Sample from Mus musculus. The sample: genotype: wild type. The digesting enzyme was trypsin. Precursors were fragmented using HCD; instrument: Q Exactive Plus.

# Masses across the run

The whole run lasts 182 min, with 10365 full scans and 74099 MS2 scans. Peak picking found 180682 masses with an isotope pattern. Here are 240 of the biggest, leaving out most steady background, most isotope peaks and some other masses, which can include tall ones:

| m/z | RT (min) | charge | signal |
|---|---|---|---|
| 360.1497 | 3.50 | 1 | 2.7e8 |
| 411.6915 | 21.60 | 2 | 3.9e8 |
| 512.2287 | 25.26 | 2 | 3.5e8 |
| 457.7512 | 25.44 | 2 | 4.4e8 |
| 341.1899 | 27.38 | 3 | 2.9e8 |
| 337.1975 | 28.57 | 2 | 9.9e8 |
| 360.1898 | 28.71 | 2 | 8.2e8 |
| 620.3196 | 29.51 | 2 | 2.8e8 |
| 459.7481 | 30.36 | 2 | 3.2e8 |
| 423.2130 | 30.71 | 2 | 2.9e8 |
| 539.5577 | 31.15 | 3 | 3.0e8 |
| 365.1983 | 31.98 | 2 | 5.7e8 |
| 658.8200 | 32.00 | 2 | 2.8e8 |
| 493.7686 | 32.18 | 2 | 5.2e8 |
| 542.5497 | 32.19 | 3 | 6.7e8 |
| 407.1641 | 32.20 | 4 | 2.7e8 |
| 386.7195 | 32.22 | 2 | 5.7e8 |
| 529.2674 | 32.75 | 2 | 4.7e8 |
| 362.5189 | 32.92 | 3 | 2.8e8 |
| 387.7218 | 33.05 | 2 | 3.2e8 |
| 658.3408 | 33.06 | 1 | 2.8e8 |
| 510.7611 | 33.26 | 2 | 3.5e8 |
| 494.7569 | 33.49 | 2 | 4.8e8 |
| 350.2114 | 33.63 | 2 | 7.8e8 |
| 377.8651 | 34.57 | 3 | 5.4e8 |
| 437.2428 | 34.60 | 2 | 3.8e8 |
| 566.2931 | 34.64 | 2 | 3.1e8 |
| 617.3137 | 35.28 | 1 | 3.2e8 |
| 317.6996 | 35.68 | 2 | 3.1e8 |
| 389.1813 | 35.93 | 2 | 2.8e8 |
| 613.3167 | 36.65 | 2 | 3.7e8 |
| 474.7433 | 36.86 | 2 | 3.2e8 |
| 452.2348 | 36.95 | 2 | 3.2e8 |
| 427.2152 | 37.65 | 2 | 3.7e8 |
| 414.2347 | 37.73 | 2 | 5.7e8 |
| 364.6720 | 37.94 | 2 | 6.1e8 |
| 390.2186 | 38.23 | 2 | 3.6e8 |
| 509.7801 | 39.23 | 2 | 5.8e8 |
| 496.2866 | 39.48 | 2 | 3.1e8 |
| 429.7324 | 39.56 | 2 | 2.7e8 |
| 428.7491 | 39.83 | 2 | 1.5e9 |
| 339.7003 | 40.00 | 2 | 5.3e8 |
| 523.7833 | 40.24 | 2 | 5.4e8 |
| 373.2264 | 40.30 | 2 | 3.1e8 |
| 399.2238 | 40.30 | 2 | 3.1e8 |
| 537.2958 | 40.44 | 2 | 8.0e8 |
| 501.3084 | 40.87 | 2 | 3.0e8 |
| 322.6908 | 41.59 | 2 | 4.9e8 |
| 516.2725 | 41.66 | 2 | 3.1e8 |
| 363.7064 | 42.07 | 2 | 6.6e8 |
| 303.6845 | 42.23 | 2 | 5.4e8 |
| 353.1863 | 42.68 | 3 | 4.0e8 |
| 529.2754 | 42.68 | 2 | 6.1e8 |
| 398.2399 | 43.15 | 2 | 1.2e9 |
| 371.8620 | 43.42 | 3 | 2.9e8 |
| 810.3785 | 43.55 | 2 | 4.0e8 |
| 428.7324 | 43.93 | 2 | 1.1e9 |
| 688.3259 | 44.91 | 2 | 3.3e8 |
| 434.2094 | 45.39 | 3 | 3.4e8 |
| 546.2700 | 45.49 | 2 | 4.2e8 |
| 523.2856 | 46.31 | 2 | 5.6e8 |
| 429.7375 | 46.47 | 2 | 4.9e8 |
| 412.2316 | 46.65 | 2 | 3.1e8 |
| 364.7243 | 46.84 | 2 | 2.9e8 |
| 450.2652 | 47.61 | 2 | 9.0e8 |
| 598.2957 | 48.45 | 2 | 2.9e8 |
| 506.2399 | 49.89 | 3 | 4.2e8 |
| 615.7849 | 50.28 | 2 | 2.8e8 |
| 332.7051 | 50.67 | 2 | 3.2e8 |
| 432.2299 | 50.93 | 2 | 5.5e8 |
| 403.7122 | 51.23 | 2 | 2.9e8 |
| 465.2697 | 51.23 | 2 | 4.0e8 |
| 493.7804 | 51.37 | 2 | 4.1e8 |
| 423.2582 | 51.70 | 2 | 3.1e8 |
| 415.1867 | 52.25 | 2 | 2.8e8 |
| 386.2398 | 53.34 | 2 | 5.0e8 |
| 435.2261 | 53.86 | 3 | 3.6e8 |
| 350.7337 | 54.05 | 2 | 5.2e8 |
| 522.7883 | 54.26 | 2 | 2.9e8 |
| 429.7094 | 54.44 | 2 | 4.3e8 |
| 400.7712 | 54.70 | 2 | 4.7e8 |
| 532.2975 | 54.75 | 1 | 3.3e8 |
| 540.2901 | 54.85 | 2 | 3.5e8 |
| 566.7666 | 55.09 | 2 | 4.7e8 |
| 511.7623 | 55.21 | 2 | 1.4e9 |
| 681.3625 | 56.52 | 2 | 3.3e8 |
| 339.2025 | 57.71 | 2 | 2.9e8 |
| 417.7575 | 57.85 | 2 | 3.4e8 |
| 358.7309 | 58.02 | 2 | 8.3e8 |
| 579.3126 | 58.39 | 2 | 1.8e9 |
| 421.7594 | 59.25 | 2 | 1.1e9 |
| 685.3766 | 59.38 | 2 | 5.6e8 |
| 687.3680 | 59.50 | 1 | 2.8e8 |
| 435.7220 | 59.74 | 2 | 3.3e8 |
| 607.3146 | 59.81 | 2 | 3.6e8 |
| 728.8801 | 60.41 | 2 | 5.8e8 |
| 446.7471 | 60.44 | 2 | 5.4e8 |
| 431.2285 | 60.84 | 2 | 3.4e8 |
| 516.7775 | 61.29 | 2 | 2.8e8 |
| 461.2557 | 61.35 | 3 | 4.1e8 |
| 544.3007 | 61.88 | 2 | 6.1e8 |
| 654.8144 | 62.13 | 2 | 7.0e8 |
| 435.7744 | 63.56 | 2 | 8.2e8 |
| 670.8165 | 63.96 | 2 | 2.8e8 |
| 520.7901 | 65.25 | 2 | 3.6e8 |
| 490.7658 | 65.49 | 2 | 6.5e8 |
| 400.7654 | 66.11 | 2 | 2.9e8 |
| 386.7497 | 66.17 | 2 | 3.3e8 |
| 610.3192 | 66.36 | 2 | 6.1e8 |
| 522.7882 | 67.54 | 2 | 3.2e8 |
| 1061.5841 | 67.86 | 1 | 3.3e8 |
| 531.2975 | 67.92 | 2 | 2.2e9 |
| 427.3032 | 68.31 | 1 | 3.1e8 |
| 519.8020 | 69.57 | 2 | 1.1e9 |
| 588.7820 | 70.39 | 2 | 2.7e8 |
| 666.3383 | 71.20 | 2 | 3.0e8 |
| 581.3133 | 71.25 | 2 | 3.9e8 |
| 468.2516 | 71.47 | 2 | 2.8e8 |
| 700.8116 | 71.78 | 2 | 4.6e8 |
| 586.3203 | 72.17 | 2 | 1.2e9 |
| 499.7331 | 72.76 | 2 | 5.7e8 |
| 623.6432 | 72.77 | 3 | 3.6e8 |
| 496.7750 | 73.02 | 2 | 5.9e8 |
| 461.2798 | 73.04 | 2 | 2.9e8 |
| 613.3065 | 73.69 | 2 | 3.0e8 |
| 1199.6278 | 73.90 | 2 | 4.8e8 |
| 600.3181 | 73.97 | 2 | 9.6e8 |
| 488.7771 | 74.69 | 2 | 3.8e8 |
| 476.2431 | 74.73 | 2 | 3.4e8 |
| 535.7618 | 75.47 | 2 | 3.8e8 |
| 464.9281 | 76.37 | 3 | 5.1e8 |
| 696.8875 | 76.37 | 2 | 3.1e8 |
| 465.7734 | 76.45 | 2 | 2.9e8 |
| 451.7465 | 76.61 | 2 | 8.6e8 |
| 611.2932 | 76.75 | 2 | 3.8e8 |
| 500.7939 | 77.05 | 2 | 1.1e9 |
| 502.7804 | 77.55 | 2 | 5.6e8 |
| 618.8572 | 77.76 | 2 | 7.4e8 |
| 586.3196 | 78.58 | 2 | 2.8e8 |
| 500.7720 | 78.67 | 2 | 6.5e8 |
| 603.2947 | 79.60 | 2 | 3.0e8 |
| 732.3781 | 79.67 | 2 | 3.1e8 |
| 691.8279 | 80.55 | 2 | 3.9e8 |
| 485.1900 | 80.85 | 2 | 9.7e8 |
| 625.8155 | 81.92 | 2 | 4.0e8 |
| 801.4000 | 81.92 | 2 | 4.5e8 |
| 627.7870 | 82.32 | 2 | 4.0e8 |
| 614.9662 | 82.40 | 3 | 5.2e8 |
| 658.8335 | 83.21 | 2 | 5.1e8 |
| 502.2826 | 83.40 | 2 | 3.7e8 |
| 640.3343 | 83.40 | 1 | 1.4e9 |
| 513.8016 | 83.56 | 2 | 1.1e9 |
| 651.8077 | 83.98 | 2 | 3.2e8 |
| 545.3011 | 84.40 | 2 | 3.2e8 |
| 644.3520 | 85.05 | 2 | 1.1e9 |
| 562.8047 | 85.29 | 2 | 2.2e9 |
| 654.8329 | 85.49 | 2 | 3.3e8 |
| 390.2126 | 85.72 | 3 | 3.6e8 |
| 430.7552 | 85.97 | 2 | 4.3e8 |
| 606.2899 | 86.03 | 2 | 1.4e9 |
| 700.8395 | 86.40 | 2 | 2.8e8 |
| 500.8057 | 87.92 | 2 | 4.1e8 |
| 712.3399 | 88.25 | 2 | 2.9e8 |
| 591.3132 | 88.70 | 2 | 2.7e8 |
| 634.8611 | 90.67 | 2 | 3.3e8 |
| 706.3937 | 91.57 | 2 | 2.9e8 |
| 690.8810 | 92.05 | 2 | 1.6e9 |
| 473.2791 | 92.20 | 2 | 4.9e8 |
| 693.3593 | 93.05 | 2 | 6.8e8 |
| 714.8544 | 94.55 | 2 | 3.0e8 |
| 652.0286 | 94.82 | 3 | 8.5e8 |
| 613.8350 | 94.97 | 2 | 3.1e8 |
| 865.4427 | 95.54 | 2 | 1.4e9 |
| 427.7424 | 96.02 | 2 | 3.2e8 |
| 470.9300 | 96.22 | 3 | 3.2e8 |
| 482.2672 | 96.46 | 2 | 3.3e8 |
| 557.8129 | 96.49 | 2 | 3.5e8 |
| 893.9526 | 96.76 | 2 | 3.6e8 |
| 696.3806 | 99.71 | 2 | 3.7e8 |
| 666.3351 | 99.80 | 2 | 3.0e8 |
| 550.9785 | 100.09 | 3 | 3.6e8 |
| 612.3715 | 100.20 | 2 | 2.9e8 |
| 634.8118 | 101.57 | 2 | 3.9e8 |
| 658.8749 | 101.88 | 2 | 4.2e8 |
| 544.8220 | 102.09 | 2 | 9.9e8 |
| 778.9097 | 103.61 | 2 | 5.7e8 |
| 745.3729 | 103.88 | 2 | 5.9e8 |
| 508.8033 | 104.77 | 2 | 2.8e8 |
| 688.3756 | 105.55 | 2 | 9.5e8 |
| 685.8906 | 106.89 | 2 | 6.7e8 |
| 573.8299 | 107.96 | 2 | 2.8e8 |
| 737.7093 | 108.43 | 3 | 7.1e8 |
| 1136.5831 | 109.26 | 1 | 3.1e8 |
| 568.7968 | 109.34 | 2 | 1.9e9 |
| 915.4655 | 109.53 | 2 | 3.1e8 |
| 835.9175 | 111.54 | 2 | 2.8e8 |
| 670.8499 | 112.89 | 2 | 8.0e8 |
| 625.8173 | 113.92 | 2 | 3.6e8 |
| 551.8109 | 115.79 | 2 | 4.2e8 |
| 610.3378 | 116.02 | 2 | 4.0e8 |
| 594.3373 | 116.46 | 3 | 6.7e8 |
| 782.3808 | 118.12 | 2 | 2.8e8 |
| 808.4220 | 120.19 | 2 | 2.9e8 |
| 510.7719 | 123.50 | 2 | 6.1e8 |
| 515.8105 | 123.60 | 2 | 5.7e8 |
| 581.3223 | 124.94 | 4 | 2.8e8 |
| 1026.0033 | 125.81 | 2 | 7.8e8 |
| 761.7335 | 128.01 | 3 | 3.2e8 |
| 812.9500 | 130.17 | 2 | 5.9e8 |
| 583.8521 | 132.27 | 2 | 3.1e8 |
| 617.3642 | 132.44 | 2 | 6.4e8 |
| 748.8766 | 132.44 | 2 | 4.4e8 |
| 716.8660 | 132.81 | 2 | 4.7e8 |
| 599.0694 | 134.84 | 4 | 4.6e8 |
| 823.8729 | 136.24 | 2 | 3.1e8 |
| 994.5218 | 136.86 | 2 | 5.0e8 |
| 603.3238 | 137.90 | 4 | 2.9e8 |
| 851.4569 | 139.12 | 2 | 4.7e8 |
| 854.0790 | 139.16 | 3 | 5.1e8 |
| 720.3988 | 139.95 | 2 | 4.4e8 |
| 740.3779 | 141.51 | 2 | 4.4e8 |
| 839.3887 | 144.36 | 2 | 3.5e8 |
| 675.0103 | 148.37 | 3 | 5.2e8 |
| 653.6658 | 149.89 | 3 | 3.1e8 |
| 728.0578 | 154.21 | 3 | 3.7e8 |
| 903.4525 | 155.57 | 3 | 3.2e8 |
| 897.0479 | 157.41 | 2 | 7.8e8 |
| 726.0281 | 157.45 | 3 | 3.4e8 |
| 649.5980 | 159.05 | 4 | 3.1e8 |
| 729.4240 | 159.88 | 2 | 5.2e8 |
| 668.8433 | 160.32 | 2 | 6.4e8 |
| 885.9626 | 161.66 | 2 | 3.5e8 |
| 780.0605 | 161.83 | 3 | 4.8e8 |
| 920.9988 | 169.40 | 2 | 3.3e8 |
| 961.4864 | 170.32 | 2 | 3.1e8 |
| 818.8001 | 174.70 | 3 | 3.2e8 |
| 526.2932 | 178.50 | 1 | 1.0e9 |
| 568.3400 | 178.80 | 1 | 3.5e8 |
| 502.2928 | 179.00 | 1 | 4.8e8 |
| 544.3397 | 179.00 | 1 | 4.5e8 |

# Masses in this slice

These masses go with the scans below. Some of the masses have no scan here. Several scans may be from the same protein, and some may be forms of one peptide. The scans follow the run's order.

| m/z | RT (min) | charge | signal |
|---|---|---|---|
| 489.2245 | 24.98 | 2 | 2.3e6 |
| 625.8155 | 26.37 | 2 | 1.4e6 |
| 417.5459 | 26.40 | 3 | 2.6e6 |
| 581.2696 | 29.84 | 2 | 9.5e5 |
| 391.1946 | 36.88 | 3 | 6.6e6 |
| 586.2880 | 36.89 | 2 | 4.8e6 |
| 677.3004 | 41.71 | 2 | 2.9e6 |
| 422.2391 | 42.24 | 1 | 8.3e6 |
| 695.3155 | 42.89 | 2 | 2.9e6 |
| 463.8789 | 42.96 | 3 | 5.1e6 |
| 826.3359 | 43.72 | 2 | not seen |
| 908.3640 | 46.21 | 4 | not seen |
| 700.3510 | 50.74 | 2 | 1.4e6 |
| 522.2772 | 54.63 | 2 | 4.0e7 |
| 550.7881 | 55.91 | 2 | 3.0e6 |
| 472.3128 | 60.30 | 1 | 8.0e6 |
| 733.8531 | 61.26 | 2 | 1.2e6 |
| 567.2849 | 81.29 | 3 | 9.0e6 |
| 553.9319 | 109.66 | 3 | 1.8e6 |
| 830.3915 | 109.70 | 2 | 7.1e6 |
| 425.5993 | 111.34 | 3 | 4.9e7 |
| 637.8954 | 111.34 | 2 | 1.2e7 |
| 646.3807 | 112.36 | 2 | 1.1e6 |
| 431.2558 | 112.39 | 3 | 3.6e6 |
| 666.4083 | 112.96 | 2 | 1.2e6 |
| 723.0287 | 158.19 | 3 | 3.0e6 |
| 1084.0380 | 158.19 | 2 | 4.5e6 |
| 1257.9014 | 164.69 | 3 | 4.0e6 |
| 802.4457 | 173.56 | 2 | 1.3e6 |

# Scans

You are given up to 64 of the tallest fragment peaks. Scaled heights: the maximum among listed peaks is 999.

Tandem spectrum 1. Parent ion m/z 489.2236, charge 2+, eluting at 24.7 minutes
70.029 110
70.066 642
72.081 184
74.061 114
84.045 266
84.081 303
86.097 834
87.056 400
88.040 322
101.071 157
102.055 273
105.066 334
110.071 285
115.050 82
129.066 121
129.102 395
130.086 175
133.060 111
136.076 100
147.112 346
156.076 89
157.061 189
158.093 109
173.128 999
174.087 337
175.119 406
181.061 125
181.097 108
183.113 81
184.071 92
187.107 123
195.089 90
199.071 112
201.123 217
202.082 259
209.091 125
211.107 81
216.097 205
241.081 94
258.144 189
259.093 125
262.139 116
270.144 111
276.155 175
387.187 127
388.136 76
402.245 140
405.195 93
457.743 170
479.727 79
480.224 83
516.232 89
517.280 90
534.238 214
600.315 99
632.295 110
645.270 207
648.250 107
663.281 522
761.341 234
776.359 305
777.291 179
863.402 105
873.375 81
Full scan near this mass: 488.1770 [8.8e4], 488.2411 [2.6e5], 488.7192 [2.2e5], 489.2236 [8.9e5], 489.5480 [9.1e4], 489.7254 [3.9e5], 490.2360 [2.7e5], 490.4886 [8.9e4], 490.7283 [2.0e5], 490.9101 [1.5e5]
Assigned peaks:
  86.097 immonium L/I
  663.281 y5
  87.056 a1
  129.102 y1-H2O
  147.112 y1
  174.087 a2
  776.359 y6
  84.081 immonium K-NH3
  102.055 immonium E
  84.045 immonium E-H2O
  202.082 b2
  534.238 y4
  645.270 y5-H2O
  258.144 y2-H2O
  276.155 y2
  130.086 y1-NH3
  387.187 y3-H2O
  863.402 y7
  405.195 y3
  184.071 b2-H2O
  516.232 y4-H2O
  480.224 precursor-H2O++
  388.136 int. EEE
Match: NSIEEEEK - confident, 99%
From: Proton myo-inositol cotransporter (Slc2a13, Q3UHK1)

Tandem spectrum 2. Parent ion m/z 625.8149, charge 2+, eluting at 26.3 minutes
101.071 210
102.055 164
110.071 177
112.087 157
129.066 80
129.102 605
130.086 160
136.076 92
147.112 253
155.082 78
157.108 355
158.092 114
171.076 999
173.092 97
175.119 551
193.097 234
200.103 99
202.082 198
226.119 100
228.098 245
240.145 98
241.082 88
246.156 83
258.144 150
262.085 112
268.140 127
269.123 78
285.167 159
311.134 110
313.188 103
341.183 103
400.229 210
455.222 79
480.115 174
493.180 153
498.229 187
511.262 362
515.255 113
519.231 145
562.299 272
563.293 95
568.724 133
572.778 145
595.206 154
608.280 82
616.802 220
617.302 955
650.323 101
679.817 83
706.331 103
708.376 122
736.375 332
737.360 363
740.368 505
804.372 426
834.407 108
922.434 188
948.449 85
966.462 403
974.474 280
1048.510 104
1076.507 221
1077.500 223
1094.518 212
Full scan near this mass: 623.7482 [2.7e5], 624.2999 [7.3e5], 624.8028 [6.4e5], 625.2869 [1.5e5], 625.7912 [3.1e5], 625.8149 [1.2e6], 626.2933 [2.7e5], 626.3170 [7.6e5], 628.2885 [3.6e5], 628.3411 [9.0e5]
Assigned peaks:
  617.302 precursor-NH3++
  175.119 y1
  740.368 y8
  966.462 y10
  511.262 b4
  157.108 y1-H2O
  736.375 b7
  1077.500 y11-NH3
  1076.507 b11
  616.802 precursor-H2O++
  1094.518 y11
  101.071 immonium Q
  498.229 y5-NH3
  102.055 immonium E
  285.167 b2
  112.087 immonium R-NH3
  268.140 b2-NH3
  708.376 a7
  158.092 y1-NH3
  515.255 y5
  1048.510 a11
  226.119 int. PGA
  948.449 y10-H2O
Match: RQPEPGAPGGER - probable, 90%
From: Proton myo-inositol cotransporter (Slc2a13, Q3UHK1)
Apparently also in the isolation window: EAQGQSSYPQR (2+), giving y3 400.229, y4 563.293, y5 650.323, y6 737.360, y8 922.434

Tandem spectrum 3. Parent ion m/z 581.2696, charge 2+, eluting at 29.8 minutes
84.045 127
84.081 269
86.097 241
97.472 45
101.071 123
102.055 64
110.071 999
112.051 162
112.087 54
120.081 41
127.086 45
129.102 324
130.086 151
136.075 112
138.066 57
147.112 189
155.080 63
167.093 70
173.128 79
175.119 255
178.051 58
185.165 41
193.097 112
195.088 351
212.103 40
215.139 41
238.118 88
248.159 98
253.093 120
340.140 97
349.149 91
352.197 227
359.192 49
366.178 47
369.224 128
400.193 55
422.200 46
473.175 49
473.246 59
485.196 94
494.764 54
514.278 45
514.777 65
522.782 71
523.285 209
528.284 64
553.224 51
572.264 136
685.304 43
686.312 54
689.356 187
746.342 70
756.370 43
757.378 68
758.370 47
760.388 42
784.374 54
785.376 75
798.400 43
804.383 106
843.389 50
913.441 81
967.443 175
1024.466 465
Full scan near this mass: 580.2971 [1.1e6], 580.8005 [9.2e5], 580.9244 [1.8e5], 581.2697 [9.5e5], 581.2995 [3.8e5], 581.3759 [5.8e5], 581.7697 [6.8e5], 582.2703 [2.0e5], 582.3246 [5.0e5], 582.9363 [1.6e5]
Assigned peaks:
  110.071 immonium H
  1024.466 y9
  195.088 b2
  175.119 y1
  689.356 y6
  967.443 y8
  572.264 precursor-H2O++
  84.045 immonium E-H2O
  101.071 immonium Q
  136.075 immonium Y
  804.383 y7
  340.140 b3-H2O
  167.093 a2
  102.055 immonium E
  112.087 immonium R-NH3
  473.175 b4
Match: HGYDTQVGER - confident, 99%
From: Iron-sulfur clusters transporter ABCB7, mitochondrial (Abcb7, Q61102)

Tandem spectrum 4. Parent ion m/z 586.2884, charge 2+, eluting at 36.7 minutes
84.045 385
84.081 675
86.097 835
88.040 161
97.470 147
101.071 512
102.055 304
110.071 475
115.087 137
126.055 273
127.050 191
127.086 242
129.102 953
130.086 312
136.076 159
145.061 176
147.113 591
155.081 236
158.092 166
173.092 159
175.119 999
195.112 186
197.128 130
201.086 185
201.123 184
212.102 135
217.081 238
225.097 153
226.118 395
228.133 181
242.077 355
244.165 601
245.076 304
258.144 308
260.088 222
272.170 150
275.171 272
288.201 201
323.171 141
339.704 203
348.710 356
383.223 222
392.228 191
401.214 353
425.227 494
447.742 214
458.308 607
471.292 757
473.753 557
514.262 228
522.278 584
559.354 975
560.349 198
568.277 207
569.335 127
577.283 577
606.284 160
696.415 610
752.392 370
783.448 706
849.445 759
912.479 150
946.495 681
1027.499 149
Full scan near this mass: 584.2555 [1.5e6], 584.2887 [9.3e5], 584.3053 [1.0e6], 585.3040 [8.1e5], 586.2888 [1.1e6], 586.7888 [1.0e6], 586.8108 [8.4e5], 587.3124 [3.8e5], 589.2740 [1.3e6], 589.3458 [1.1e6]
Assigned peaks:
  175.119 y1
  559.354 y5
  86.097 immonium L/I
  783.448 y7
  696.415 y6
  458.308 y4
  577.283 precursor-H2O++
  110.071 immonium H
  84.045 immonium E-H2O
  348.710 y6++
  242.077 b3-H2O
  102.055 immonium E
  514.262 y9++
  383.223 y7-H2O++
  260.088 b3
  447.742 y8-H2O++
  339.704 y6-H2O++
  288.201 y2
  127.050 b2-H2O
  392.228 y7++
  145.061 b2
  158.092 y1-NH3
  88.040 immonium D
Match: GSDESHTGILR - confident, 99%
From: Methionine-R-sulfoxide reductase B2, mitochondrial (Msrb2, Q78J03)

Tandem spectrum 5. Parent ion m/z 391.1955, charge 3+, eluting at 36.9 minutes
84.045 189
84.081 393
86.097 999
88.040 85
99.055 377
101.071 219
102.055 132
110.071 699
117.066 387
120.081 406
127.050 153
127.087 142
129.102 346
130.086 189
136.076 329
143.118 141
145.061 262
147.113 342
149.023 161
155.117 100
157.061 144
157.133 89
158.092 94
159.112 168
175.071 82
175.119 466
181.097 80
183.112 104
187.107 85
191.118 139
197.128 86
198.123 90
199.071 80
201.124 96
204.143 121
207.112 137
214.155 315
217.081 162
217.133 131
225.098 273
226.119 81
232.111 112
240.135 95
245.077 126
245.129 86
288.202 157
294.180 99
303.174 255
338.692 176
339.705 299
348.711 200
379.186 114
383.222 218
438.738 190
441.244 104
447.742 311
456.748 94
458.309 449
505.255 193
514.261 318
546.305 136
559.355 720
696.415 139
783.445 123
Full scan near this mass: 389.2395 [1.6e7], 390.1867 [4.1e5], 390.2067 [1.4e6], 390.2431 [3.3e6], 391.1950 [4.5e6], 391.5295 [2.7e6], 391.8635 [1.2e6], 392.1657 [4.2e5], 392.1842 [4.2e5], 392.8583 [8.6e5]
Same neutral mass as scan 4, at another charge and at about the same time. Recurring here: that scan's y1, y2, y4, y5, y6, y6++, y7 and y9++.
Assigned peaks:
  86.097 immonium L/I
  559.355 y5
  110.071 immonium H
  175.119 y1
  458.309 y4
  117.066 a2
  514.261 y9++
  447.742 y8-H2O++
  339.705 y6-H2O++
  225.098 int. SH
  145.061 b2
  383.222 y7-H2O++
  348.711 y6++
  505.255 y9-H2O++
  84.045 immonium E-H2O
  217.081 int. ES
  288.202 y2
  127.050 b2-H2O
  696.415 y6
  102.055 immonium E
  245.077 int. DE
  783.445 y7
  456.748 y8++
  158.092 y1-NH3
  88.040 immonium D
  199.071 int. ES-H2O
Match: GSDESHTGILR - confident, 99%
From: Methionine-R-sulfoxide reductase B2, mitochondrial (Msrb2, Q78J03)

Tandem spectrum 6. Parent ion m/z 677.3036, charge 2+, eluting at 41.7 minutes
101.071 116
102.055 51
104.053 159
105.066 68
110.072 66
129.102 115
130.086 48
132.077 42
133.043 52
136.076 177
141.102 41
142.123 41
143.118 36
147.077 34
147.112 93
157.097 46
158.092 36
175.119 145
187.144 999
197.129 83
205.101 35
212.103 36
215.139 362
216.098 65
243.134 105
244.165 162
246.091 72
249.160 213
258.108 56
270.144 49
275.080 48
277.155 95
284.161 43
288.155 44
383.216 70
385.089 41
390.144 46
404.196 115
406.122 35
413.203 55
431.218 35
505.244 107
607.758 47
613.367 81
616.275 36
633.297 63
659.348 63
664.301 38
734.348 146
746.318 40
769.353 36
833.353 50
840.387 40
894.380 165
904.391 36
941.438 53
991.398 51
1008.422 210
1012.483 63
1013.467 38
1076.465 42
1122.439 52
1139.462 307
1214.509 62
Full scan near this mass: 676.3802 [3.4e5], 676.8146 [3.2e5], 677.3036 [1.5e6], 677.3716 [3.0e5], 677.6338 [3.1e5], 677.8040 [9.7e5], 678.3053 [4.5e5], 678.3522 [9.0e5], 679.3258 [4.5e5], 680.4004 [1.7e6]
Assigned peaks:
  187.144 a2
  215.139 b2
  1139.462 y9
  1008.422 y8
  894.380 y7
  244.165 y2
  104.053 immonium M
  734.348 y6
  101.071 immonium Q
  404.196 y3
  129.102 y1-H2O
  505.244 y4
  147.112 y1
  197.129 b2-H2O
  246.091 int. MN
  633.297 y5
  133.043 immonium C(cam)
  1122.439 y9-NH3
  991.398 y8-NH3
  275.080 int. NC[Carbamidomethyl]
  130.086 y1-NH3
  390.144 int. C[Carbamidomethyl]TQ
  616.275 y5-NH3
  406.122 int. MNC[Carbamidomethyl]
Match: TIMNC[Carbamidomethyl]TQTC[Carbamidomethyl]PK - confident, 99%
From: Succinate dehydrogenase [ubiquinone] iron-sulfur subunit, mitochondrial (Sdhb, Q9CQA3)

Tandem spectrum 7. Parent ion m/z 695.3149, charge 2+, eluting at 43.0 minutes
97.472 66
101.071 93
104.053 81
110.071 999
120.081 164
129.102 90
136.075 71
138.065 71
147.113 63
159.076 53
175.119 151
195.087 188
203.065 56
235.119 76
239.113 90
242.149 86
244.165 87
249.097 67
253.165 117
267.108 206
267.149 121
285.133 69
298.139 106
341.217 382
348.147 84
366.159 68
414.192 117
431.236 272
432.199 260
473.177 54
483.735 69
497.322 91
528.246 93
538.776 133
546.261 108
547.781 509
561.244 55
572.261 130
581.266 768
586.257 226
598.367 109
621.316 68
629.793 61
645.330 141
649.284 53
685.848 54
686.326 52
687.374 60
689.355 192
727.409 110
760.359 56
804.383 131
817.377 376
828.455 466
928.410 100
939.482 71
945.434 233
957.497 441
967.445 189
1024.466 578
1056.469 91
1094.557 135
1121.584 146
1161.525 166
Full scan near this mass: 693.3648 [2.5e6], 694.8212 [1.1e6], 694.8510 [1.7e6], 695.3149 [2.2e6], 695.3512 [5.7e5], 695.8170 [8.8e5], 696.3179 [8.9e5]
Compared with scan 3, this peptide measures about 228.09 Da heavier. The peaks in common include scan 3's y1, y6, y7, y8 and y9.
Assigned peaks:
  110.071 immonium H
  581.266 y10++
  1024.466 y9
  689.355 y6
  967.445 y8
  1161.525 y10
  175.119 y1
  804.383 y7
  572.261 y10-H2O++
  101.071 immonium Q
  348.147 b3-H2O
  104.053 immonium M
  136.075 immonium Y
  366.159 b3
  629.793 y11++
  473.177 int. HGYD
Match: MPHGYDTQVGER - confident, 99%
From: Iron-sulfur clusters transporter ABCB7, mitochondrial (Abcb7, Q61102)
Apparently also in the isolation window: FFHETETPRPK (2+), giving y1 147.113, y2 244.165, b3 432.199, b4 561.244, y5 598.367, y6 727.409, y7 828.455, y8 957.497, y9 1094.557

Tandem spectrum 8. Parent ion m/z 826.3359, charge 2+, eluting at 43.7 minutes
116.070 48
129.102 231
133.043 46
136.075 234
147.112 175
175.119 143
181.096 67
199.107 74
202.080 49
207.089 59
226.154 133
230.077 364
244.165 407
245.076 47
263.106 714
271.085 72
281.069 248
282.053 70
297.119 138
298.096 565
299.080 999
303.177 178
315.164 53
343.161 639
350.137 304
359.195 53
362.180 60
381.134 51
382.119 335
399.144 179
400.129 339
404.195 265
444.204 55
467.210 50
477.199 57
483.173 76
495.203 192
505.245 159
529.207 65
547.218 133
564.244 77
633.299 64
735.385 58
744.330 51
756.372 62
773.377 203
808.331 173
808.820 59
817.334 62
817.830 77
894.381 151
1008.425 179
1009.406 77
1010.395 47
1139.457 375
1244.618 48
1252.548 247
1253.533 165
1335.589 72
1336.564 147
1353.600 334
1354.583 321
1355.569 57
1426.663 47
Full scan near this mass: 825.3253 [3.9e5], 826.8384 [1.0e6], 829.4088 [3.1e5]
Assigned peaks:
  298.096 b2
  244.165 y2
  1139.457 y9
  1353.600 y11
  404.195 y3
  1252.548 y10
  129.102 y1-H2O
  399.144 b3
  1008.425 y8
  147.112 y1
  505.245 y4
  894.381 y7
  1336.564 y11-NH3
  226.154 y2-H2O
  817.830 precursor-NH3++ M+1
  1335.589 y11-H2O
  633.299 y5
  817.334 precursor-NH3++
  381.134 b3-H2O
  133.043 a1
Match: C[Carbamidomethyl]HTIMNC[Carbamidomethyl]TQTC[Carbamidomethyl]PK with an M+1 precursor - unlikely, 25%; or C[Carbamidomethyl]HTIMN[Deamidated]C[Carbamidomethyl]TQTC[Carbamidomethyl]PK - unlikely, 15%
Deamidation and a 13C precursor both add about 1 Da.
From: Succinate dehydrogenase [ubiquinone] iron-sulfur subunit, mitochondrial (Sdhb, Q9CQA3), if the peptide is right

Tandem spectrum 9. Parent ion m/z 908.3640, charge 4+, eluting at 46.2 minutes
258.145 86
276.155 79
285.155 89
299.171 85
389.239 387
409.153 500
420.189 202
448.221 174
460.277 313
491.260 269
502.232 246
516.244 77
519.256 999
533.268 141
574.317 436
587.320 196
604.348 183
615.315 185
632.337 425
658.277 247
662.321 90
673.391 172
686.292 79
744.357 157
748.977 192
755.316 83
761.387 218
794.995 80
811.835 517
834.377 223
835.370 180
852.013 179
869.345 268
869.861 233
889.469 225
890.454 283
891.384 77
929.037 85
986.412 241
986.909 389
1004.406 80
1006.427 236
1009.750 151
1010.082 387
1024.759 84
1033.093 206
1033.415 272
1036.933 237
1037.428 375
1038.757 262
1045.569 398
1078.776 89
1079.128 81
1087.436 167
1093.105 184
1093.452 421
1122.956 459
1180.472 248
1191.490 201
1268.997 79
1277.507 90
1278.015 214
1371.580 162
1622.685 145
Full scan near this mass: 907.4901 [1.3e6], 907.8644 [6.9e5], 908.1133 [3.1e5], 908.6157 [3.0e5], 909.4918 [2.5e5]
Assigned peaks: no assignments
Match: none found

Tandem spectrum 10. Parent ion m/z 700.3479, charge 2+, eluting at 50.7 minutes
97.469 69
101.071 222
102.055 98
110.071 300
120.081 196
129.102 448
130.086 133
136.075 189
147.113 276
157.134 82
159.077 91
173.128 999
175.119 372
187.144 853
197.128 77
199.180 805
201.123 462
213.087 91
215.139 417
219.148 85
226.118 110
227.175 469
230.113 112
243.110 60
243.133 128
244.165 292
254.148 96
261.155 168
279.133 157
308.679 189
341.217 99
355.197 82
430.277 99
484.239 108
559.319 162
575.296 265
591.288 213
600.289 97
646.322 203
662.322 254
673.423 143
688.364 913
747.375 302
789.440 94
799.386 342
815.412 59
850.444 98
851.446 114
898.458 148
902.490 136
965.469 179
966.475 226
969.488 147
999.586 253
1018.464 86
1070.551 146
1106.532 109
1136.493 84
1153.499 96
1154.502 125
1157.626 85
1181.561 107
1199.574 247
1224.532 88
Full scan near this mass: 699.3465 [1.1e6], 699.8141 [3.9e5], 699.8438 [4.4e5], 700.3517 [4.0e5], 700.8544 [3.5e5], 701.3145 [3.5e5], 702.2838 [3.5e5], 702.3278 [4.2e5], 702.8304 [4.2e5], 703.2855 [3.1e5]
Assigned peaks:
  173.128 a2
  201.123 b2
  129.102 y1-H2O
  799.386 y7
  110.071 immonium H
  147.113 y1
  662.322 y6
  1199.574 y11
  591.288 y5
  261.155 y2
  898.458 y8
  969.488 y9
  1070.551 y10
  130.086 y1-NH3
  484.239 b5-H2O
  1181.561 y11-H2O
  102.055 immonium E
  600.289 y11++
Match: TVETAVHASGWNK - confident, 99%
From: Bcl-2-like protein 13 (Bcl2l13, P59017)

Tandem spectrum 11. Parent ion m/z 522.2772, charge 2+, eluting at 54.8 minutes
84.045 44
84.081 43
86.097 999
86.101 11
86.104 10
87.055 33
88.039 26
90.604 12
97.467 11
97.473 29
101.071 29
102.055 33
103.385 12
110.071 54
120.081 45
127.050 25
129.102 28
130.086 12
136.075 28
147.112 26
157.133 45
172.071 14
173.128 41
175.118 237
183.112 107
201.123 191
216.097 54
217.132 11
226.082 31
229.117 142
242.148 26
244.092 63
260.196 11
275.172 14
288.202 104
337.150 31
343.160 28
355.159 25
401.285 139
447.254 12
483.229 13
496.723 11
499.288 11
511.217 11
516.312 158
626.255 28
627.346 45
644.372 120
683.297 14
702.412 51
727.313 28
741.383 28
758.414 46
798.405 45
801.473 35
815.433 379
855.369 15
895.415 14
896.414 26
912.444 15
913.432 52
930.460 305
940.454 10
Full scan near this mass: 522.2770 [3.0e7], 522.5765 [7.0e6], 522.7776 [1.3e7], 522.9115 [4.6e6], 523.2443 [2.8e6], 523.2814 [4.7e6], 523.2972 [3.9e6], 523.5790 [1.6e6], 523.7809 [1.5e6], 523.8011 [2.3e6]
Assigned peaks:
  86.097 immonium L/I
  815.433 y7
  930.460 y8
  175.118 y1
  201.123 a2
  516.312 y4
  229.117 b2
  401.285 y3
  644.372 y5
  288.202 y2
  913.432 y8-NH3
  758.414 y6
  798.405 y7-NH3
  627.346 y5-NH3
  84.045 immonium Q-NH3
  87.055 immonium N
  101.071 immonium Q
  741.383 y6-NH3
  88.039 immonium D
  912.444 y8-H2O
  172.071 int. GN
  511.217 b5-NH3
  499.288 y4-NH3
Match: LDGNQDLIR - confident, 99%
From: Isocitrate dehydrogenase [NADP], mitochondrial (Idh2, P54071)
Apparently also in the isolation window: NEVAALTAAGK (2+), giving y1 147.112, b2 244.092, y3 275.172, b3 343.160, y5 447.254, y8 702.412

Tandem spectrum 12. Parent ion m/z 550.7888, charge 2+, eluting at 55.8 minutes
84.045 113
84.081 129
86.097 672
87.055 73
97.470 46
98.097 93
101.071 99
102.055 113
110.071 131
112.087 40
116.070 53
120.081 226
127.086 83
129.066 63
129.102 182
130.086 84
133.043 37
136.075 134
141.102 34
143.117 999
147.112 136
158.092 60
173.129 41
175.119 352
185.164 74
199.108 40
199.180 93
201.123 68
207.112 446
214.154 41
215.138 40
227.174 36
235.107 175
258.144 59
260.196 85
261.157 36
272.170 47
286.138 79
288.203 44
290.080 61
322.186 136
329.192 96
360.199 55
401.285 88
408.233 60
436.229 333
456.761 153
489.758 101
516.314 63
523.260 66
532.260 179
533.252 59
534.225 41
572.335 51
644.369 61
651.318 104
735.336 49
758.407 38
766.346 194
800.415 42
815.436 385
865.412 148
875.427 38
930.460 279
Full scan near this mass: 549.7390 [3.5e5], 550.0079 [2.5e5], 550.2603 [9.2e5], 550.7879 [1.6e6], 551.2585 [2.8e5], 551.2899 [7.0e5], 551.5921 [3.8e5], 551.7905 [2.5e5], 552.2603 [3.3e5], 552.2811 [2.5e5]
Relative to scan 11, the neutral mass is about 57.02 Da heavier. The peaks in common include scan 11's y1, y2, y3, y4, y5, y6, y7 and y8. Moved by the same mass: scan 11's b2 to 286.138.
Assigned peaks:
  143.117 a1
  86.097 immonium L/I
  815.436 y7
  175.119 y1
  930.460 y8
  84.045 immonium Q-NH3
  101.071 immonium Q
  401.285 y3
  286.138 b2
  87.055 immonium N
  516.314 y4
  644.369 y5
  158.092 y1-NH3
  258.144 a2
  288.203 y2
  112.087 immonium R-NH3
  758.407 y6
Match: [Carbamidomethyl]-LDGNQDLIR - probable, 85%
From: Isocitrate dehydrogenase [NADP], mitochondrial (Idh2, P54071)

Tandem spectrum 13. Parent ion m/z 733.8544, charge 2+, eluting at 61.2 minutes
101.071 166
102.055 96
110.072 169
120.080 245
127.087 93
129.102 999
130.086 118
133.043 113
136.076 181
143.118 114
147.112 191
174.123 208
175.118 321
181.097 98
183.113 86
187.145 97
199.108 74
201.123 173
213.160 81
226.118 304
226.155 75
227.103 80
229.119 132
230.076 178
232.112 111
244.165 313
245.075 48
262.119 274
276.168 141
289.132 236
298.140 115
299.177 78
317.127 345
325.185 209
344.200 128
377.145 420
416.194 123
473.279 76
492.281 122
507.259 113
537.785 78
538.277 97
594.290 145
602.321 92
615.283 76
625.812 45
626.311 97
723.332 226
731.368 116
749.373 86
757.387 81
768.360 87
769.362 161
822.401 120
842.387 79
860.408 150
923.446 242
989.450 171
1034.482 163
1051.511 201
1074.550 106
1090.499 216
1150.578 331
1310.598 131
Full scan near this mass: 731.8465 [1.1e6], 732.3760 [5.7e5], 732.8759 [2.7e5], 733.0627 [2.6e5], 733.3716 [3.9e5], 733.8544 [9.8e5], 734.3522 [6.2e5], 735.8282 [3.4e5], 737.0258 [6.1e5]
Assigned peaks:
  129.102 a1
  317.127 b2
  1150.578 y11
  923.446 y9
  289.132 a2
  723.332 y7
  1051.511 y10
  147.112 y1
  101.071 immonium Q
  1034.482 y10-NH3
  594.290 y6
  1310.598 y12
  416.194 b3
  822.401 y8
  130.086 y1-NH3
  507.259 y5
  133.043 immonium C(cam)
  102.055 immonium E
Match: [Carbamidomethyl]-VC[Carbamidomethyl]VQTVESGAMTK - probable, 85%
From: Isocitrate dehydrogenase [NADP], mitochondrial (Idh2, P54071)

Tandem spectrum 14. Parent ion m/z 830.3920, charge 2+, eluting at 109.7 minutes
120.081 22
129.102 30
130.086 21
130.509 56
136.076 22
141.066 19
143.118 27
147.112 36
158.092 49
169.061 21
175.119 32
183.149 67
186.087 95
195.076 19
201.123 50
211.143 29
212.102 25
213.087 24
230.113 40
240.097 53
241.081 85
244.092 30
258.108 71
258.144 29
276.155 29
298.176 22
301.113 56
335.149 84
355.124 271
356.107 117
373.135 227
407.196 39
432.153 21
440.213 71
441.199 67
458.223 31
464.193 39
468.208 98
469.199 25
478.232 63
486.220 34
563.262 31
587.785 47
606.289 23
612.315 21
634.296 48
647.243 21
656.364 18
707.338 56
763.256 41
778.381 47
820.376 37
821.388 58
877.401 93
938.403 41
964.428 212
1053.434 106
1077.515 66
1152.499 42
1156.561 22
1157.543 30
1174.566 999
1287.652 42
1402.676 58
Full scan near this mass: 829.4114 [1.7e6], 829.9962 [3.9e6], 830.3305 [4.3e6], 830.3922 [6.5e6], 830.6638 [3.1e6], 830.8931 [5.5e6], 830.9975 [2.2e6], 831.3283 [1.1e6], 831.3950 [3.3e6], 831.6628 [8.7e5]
Assigned peaks:
  1174.566 y10
  355.124 b3-H2O
  373.135 b3
  964.428 y8
  356.107 b3-NH3
  468.208 b4-H2O
  877.401 y7
  241.081 b2-NH3
  335.149 y2
  258.108 b2
  183.149 int. IP-CO
  1077.515 y9
  821.388 precursor-H2O++
  1402.676 y12
  240.097 b2-H2O
  201.123 int. IS
  158.092 y1-NH3
  634.296 y5
  587.785 y10++
  1287.652 y11
  230.113 a2
  464.193 y3
  820.376 y6
  486.220 b4
  175.119 y1
  458.223 a4
  563.262 y4
  1157.543 y10-NH3
  211.143 int. IP
  258.144 int. ISG
  298.176 int. PIS
  1156.561 y10-H2O
  612.315 int. PISGWA
Match: QEDIPISGWAVEC[Carbamidomethyl]R - confident, 99%
From: Propionyl-CoA carboxylase alpha chain, mitochondrial (Pcca, Q91ZA3)

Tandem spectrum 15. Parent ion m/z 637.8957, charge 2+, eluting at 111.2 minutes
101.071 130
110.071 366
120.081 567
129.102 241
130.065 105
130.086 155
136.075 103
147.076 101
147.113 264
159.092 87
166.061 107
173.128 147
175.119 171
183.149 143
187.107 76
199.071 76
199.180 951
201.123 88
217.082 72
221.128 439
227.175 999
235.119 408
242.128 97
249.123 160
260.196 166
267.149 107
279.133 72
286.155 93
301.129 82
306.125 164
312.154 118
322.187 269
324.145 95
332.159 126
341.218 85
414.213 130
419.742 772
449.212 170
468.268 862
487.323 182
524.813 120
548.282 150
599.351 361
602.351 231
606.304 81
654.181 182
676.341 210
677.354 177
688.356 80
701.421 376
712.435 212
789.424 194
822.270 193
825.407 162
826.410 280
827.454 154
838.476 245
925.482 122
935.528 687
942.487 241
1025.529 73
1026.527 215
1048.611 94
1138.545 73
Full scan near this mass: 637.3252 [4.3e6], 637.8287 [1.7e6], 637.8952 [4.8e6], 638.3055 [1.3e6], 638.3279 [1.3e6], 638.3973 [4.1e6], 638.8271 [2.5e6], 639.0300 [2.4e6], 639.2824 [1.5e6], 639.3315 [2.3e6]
Assigned peaks:
  227.175 b2
  199.180 a2
  468.268 y8++
  419.742 y7++
  935.528 y8
  235.119 int. PH
  701.421 y6
  110.071 immonium H
  147.113 y1
  838.476 y7
  129.102 y1-H2O
  602.351 y5
  676.341 int. PHVDVQ
  487.323 y4
  449.212 int. PHVD
  260.196 y2
  130.086 y1-NH3
  548.282 int. PHVDV
  101.071 immonium Q
  524.813 y9++
  1048.611 y9
  341.218 int. VQL
Match: LILPHVDVQLK - confident, 99%
From: Isocitrate dehydrogenase [NADP], mitochondrial (Idh2, P54071)

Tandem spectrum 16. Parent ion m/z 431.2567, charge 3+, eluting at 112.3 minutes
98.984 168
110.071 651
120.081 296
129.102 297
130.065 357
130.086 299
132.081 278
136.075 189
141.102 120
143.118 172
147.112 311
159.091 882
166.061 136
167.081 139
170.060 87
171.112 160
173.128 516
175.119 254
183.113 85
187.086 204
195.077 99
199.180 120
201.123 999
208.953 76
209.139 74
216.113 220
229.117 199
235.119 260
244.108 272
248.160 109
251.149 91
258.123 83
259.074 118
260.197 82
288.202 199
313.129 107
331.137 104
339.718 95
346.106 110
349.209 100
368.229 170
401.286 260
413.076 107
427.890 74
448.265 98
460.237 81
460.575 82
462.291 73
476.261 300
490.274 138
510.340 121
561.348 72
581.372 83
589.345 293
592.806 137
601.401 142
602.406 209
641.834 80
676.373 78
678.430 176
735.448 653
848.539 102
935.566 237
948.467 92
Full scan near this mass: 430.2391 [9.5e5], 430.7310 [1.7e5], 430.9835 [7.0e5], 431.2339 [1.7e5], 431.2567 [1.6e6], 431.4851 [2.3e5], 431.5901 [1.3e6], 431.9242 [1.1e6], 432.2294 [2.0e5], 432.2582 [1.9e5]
Assigned peaks:
  159.091 immonium W
  735.448 y7
  110.071 immonium H
  147.112 y1
  130.086 y1-NH3
  129.102 y1-H2O
  935.566 y9
  678.430 y6
  143.118 a2
  368.229 y7++
  171.112 b2
  510.340 y4
  313.129 int. GWS-H2O
  331.137 int. GWS
  848.539 y8
  339.718 y6++
  581.372 y5
  260.197 y2
  460.237 b9++
Match: LGWSIGPAHLIK - confident, 99%
From: Kynurenine--oxoglutarate transaminase 3 (Kyat3, Q71RI9)

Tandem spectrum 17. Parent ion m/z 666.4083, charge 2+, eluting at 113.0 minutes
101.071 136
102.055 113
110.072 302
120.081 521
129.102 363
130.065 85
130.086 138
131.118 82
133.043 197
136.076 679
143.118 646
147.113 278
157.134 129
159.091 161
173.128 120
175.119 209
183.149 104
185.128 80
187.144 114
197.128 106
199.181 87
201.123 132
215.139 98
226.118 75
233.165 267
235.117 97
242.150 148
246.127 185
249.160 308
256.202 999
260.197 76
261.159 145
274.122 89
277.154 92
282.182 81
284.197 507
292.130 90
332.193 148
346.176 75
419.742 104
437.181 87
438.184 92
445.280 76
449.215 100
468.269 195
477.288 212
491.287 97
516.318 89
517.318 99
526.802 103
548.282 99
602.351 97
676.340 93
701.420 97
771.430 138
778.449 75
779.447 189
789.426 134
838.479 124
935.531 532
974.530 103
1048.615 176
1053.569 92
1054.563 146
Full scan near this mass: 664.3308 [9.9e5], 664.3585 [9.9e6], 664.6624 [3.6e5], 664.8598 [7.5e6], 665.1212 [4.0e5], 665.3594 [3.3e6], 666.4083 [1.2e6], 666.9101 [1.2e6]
Against scan 15, the neutral mass is about 57.03 Da heavier. Recurring here: scan 15's y2, y5, y6, y7, y7++, y8, y8++ and y9. Moved by the same mass: scan 15's b2 to 284.197.
Assigned peaks:
  256.202 a2
  143.118 a1
  935.531 y8
  284.197 b2
  129.102 y1-H2O
  110.072 immonium H
  147.113 y1
  468.269 y8++
  1048.615 y9
  130.086 y1-NH3
  101.071 immonium Q
  838.479 y7
  419.742 y7++
  449.215 int. PHVD
  548.282 int. PHVDV
  602.351 y5
  701.420 y6
  676.340 int. PHVDVQ
  260.197 y2
Match: [Carbamidomethyl]-LILPHVDVQLK - likely, 70%
From: Isocitrate dehydrogenase [NADP], mitochondrial (Idh2, P54071), if the peptide is right

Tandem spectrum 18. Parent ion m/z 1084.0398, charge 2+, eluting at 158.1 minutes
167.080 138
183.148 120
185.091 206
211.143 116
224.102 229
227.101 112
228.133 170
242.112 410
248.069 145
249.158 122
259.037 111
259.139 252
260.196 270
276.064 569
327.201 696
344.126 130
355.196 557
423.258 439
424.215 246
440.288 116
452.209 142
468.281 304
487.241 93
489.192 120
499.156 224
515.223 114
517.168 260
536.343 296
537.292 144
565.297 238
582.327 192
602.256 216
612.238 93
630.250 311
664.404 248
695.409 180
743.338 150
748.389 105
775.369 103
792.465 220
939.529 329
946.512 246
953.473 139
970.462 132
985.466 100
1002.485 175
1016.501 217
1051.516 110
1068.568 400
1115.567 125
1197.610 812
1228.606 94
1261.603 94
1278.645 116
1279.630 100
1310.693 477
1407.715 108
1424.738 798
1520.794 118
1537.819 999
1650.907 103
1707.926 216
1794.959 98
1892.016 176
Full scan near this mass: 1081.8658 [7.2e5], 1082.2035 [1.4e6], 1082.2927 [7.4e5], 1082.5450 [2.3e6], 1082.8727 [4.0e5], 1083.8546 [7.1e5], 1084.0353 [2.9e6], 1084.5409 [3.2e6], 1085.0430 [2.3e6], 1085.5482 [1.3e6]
Assigned peaks:
  1537.819 y12
  1197.610 y9
  1424.738 y11
  276.064 b2
  355.196 int. PSGI
  1310.693 y10
  423.258 y3
  242.112 int. PSG
  1068.568 y8
  939.529 y7
  630.250 b6
  468.281 int. PSGIL
  536.343 y4
  260.196 y2
  517.168 b5
  664.404 y5
  946.512 y16++
  224.102 int. PSG-H2O
  499.156 b5-H2O
  792.465 y6
  602.256 a6
  1707.926 y14
  185.091 int. PS
  582.327 int. PSGILN
  1892.016 y16
  228.133 int. LN
  743.338 b7
  248.069 a2
  167.080 int. PS-H2O
  970.462 b9
  1520.794 y12-NH3
  1407.715 y11-NH3
  1650.907 y13
  1794.959 y15
  612.238 b6-H2O
Match: DC[Carbamidomethyl]PSGILNLEEFQQLYIK - confident, 99%
From: Hippocalcin-like protein 4 (Hpcal4, Q8BGZ1)

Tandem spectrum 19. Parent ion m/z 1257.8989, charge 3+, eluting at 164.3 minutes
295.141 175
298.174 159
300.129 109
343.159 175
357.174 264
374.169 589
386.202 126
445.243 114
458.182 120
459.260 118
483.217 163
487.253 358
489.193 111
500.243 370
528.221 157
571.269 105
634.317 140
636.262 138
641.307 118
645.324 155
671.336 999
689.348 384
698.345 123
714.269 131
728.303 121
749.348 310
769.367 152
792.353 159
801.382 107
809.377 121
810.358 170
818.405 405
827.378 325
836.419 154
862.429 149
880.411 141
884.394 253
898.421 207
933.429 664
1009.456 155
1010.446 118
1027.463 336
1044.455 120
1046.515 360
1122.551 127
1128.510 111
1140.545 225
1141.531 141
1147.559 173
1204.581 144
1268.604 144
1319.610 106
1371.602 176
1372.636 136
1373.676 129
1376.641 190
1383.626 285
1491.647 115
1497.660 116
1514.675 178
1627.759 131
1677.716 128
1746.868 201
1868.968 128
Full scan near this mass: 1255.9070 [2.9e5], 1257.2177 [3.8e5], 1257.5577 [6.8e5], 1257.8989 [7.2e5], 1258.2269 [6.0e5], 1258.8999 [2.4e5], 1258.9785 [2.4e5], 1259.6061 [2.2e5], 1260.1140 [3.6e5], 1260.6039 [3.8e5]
Assigned peaks:
  827.378 y17++
  884.394 y18++
  792.353 b17-NH3++
  1268.604 b13
  1497.660 y16
  1128.510 y23++
Match: VQRPEDASGGSSPSGTSKSDANRASSGGGGGGLMEEM[Oxidation]NK with an M+3 precursor - unlikely, 30%; or VQRPEDASGGSSPSGTSKSDANRASSGGGGGGLM[Oxidation]EEMNK with an M+3 precursor - unlikely, 25%
Too few site-determining ions to place the modification firmly.
From: Ena/VASP-like protein (Evl, P70429), if the peptide is right

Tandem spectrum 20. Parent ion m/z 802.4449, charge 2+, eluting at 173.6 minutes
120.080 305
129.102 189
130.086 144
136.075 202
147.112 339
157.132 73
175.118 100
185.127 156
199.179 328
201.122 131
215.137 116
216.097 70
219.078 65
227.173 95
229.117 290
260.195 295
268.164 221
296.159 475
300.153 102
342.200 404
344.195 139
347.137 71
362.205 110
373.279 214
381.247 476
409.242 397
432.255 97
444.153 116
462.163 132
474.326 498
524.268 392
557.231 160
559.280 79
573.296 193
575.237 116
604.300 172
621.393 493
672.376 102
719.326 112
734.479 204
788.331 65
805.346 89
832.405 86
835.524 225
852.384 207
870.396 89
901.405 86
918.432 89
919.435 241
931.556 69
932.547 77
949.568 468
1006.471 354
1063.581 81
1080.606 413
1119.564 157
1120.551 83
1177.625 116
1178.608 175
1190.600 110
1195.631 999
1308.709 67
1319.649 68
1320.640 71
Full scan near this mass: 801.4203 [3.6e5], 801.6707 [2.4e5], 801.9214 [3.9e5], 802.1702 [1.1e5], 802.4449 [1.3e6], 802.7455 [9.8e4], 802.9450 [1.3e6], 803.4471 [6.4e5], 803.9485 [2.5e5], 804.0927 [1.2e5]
Assigned peaks:
  1195.631 y10
  474.326 y4
  621.393 y5
  381.247 a4
  296.159 b3
  949.568 y8
  1080.606 y9
  342.200 int. LID
  409.242 b4
  524.268 b5
  147.112 y1
  199.179 int. LI-CO
  120.080 immonium F
  260.195 y2
  229.117 int. ID
  835.524 y7
  268.164 a3
  373.279 y3
  852.384 b8-H2O
  734.479 y6
  129.102 y1-H2O
  1178.608 y10-NH3
  130.086 y1-NH3
  344.195 int. TLF-H2O
  462.163 int. DMNT
  201.122 int. ID-CO
  215.137 int. TL
  1177.625 y10-H2O
  362.205 int. TLF
  227.173 int. LI
  870.396 b8
  1063.581 y9-NH3
  932.547 y8-NH3
  347.137 int. MNT
  216.097 int. NT
  931.556 y8-H2O
  1308.709 y11
Match: [Gln->pyro-Glu]-QALIDMNTLFTLLK - confident, 99%
From: Iron-sulfur clusters transporter ABCB7, mitochondrial (Abcb7, Q61102)
Apparently also in the isolation window: LAVEALSSLDGDLSGR (2+), giving y1 175.118, b2 185.127, y4 432.255, y6 604.300, y7 719.326, y8 832.405, y10 1006.471, y11 1119.564, y12 1190.600

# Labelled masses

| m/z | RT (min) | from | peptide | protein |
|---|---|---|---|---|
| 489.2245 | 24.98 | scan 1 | NSIEEEEK | Slc2a13 |
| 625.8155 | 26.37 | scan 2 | RQPEPGAPGGER | Slc2a13 |
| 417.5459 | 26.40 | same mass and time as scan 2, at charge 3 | RQPEPGAPGGER | Slc2a13 |
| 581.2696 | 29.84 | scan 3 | HGYDTQVGER | Abcb7 |
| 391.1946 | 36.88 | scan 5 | GSDESHTGILR | Msrb2 |
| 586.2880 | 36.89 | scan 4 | GSDESHTGILR | Msrb2 |
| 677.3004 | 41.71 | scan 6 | TIMNC[Carbamidomethyl]TQTC[Carbamidomethyl]PK | Sdhb |
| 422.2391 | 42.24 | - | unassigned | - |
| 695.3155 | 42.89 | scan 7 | MPHGYDTQVGER | Abcb7 |
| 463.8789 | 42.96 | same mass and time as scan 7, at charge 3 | MPHGYDTQVGER | Abcb7 |
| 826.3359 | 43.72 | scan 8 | C[Carbamidomethyl]HTIMNC[Carbamidomethyl]TQTC[Carbamidomethyl]PK with an M+1 precursor (only a guess) | Sdhb, if the peptide is right |
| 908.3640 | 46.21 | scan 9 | unassigned | - |
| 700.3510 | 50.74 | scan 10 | TVETAVHASGWNK | Bcl2l13 |
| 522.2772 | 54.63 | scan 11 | LDGNQDLIR | Idh2 |
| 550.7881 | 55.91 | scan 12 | [Carbamidomethyl]-LDGNQDLIR | Idh2 |
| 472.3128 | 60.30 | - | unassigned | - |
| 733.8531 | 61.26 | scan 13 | [Carbamidomethyl]-VC[Carbamidomethyl]VQTVESGAMTK | Idh2 |
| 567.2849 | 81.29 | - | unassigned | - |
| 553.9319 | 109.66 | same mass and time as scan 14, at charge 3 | QEDIPISGWAVEC[Carbamidomethyl]R | Pcca |
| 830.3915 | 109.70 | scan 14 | QEDIPISGWAVEC[Carbamidomethyl]R | Pcca |
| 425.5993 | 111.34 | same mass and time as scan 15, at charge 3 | LILPHVDVQLK | Idh2 |
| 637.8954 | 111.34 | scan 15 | LILPHVDVQLK | Idh2 |
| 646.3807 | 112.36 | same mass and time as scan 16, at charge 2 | LGWSIGPAHLIK | Kyat3 |
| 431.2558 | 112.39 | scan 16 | LGWSIGPAHLIK | Kyat3 |
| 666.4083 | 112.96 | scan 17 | [Carbamidomethyl]-LILPHVDVQLK (uncertain) | Idh2, if the peptide is right |
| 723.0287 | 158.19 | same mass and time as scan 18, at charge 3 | DC[Carbamidomethyl]PSGILNLEEFQQLYIK | Hpcal4 |
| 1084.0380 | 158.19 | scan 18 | DC[Carbamidomethyl]PSGILNLEEFQQLYIK | Hpcal4 |
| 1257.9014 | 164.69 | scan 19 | VQRPEDASGGSSPSGTSKSDANRASSGGGGGGLMEEM[Oxidation]NK with an M+3 precursor (only a guess) | Evl, if the peptide is right |
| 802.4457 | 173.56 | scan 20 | [Gln->pyro-Glu]-QALIDMNTLFTLLK | Abcb7 |

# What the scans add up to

- Scans 1 and 2: 2 peptides of Proton myo-inositol cotransporter (Slc2a13, Q3UHK1). These scans cover residues 26-37 and 286-293 of its 637 residues.
- Scans 3, 7 and 20: 3 peptides of Iron-sulfur clusters transporter ABCB7, mitochondrial (Abcb7, Q61102). These scans cover residues 436-449 and 594-605 of its 752 residues.
- Scans 11, 12, 13 and 15: 3 peptides of Isocitrate dehydrogenase [NADP], mitochondrial (Idh2, P54071). These scans cover residues 70-80, 385-393 and 401-413 of its 452 residues. Scan 17 may belong here too.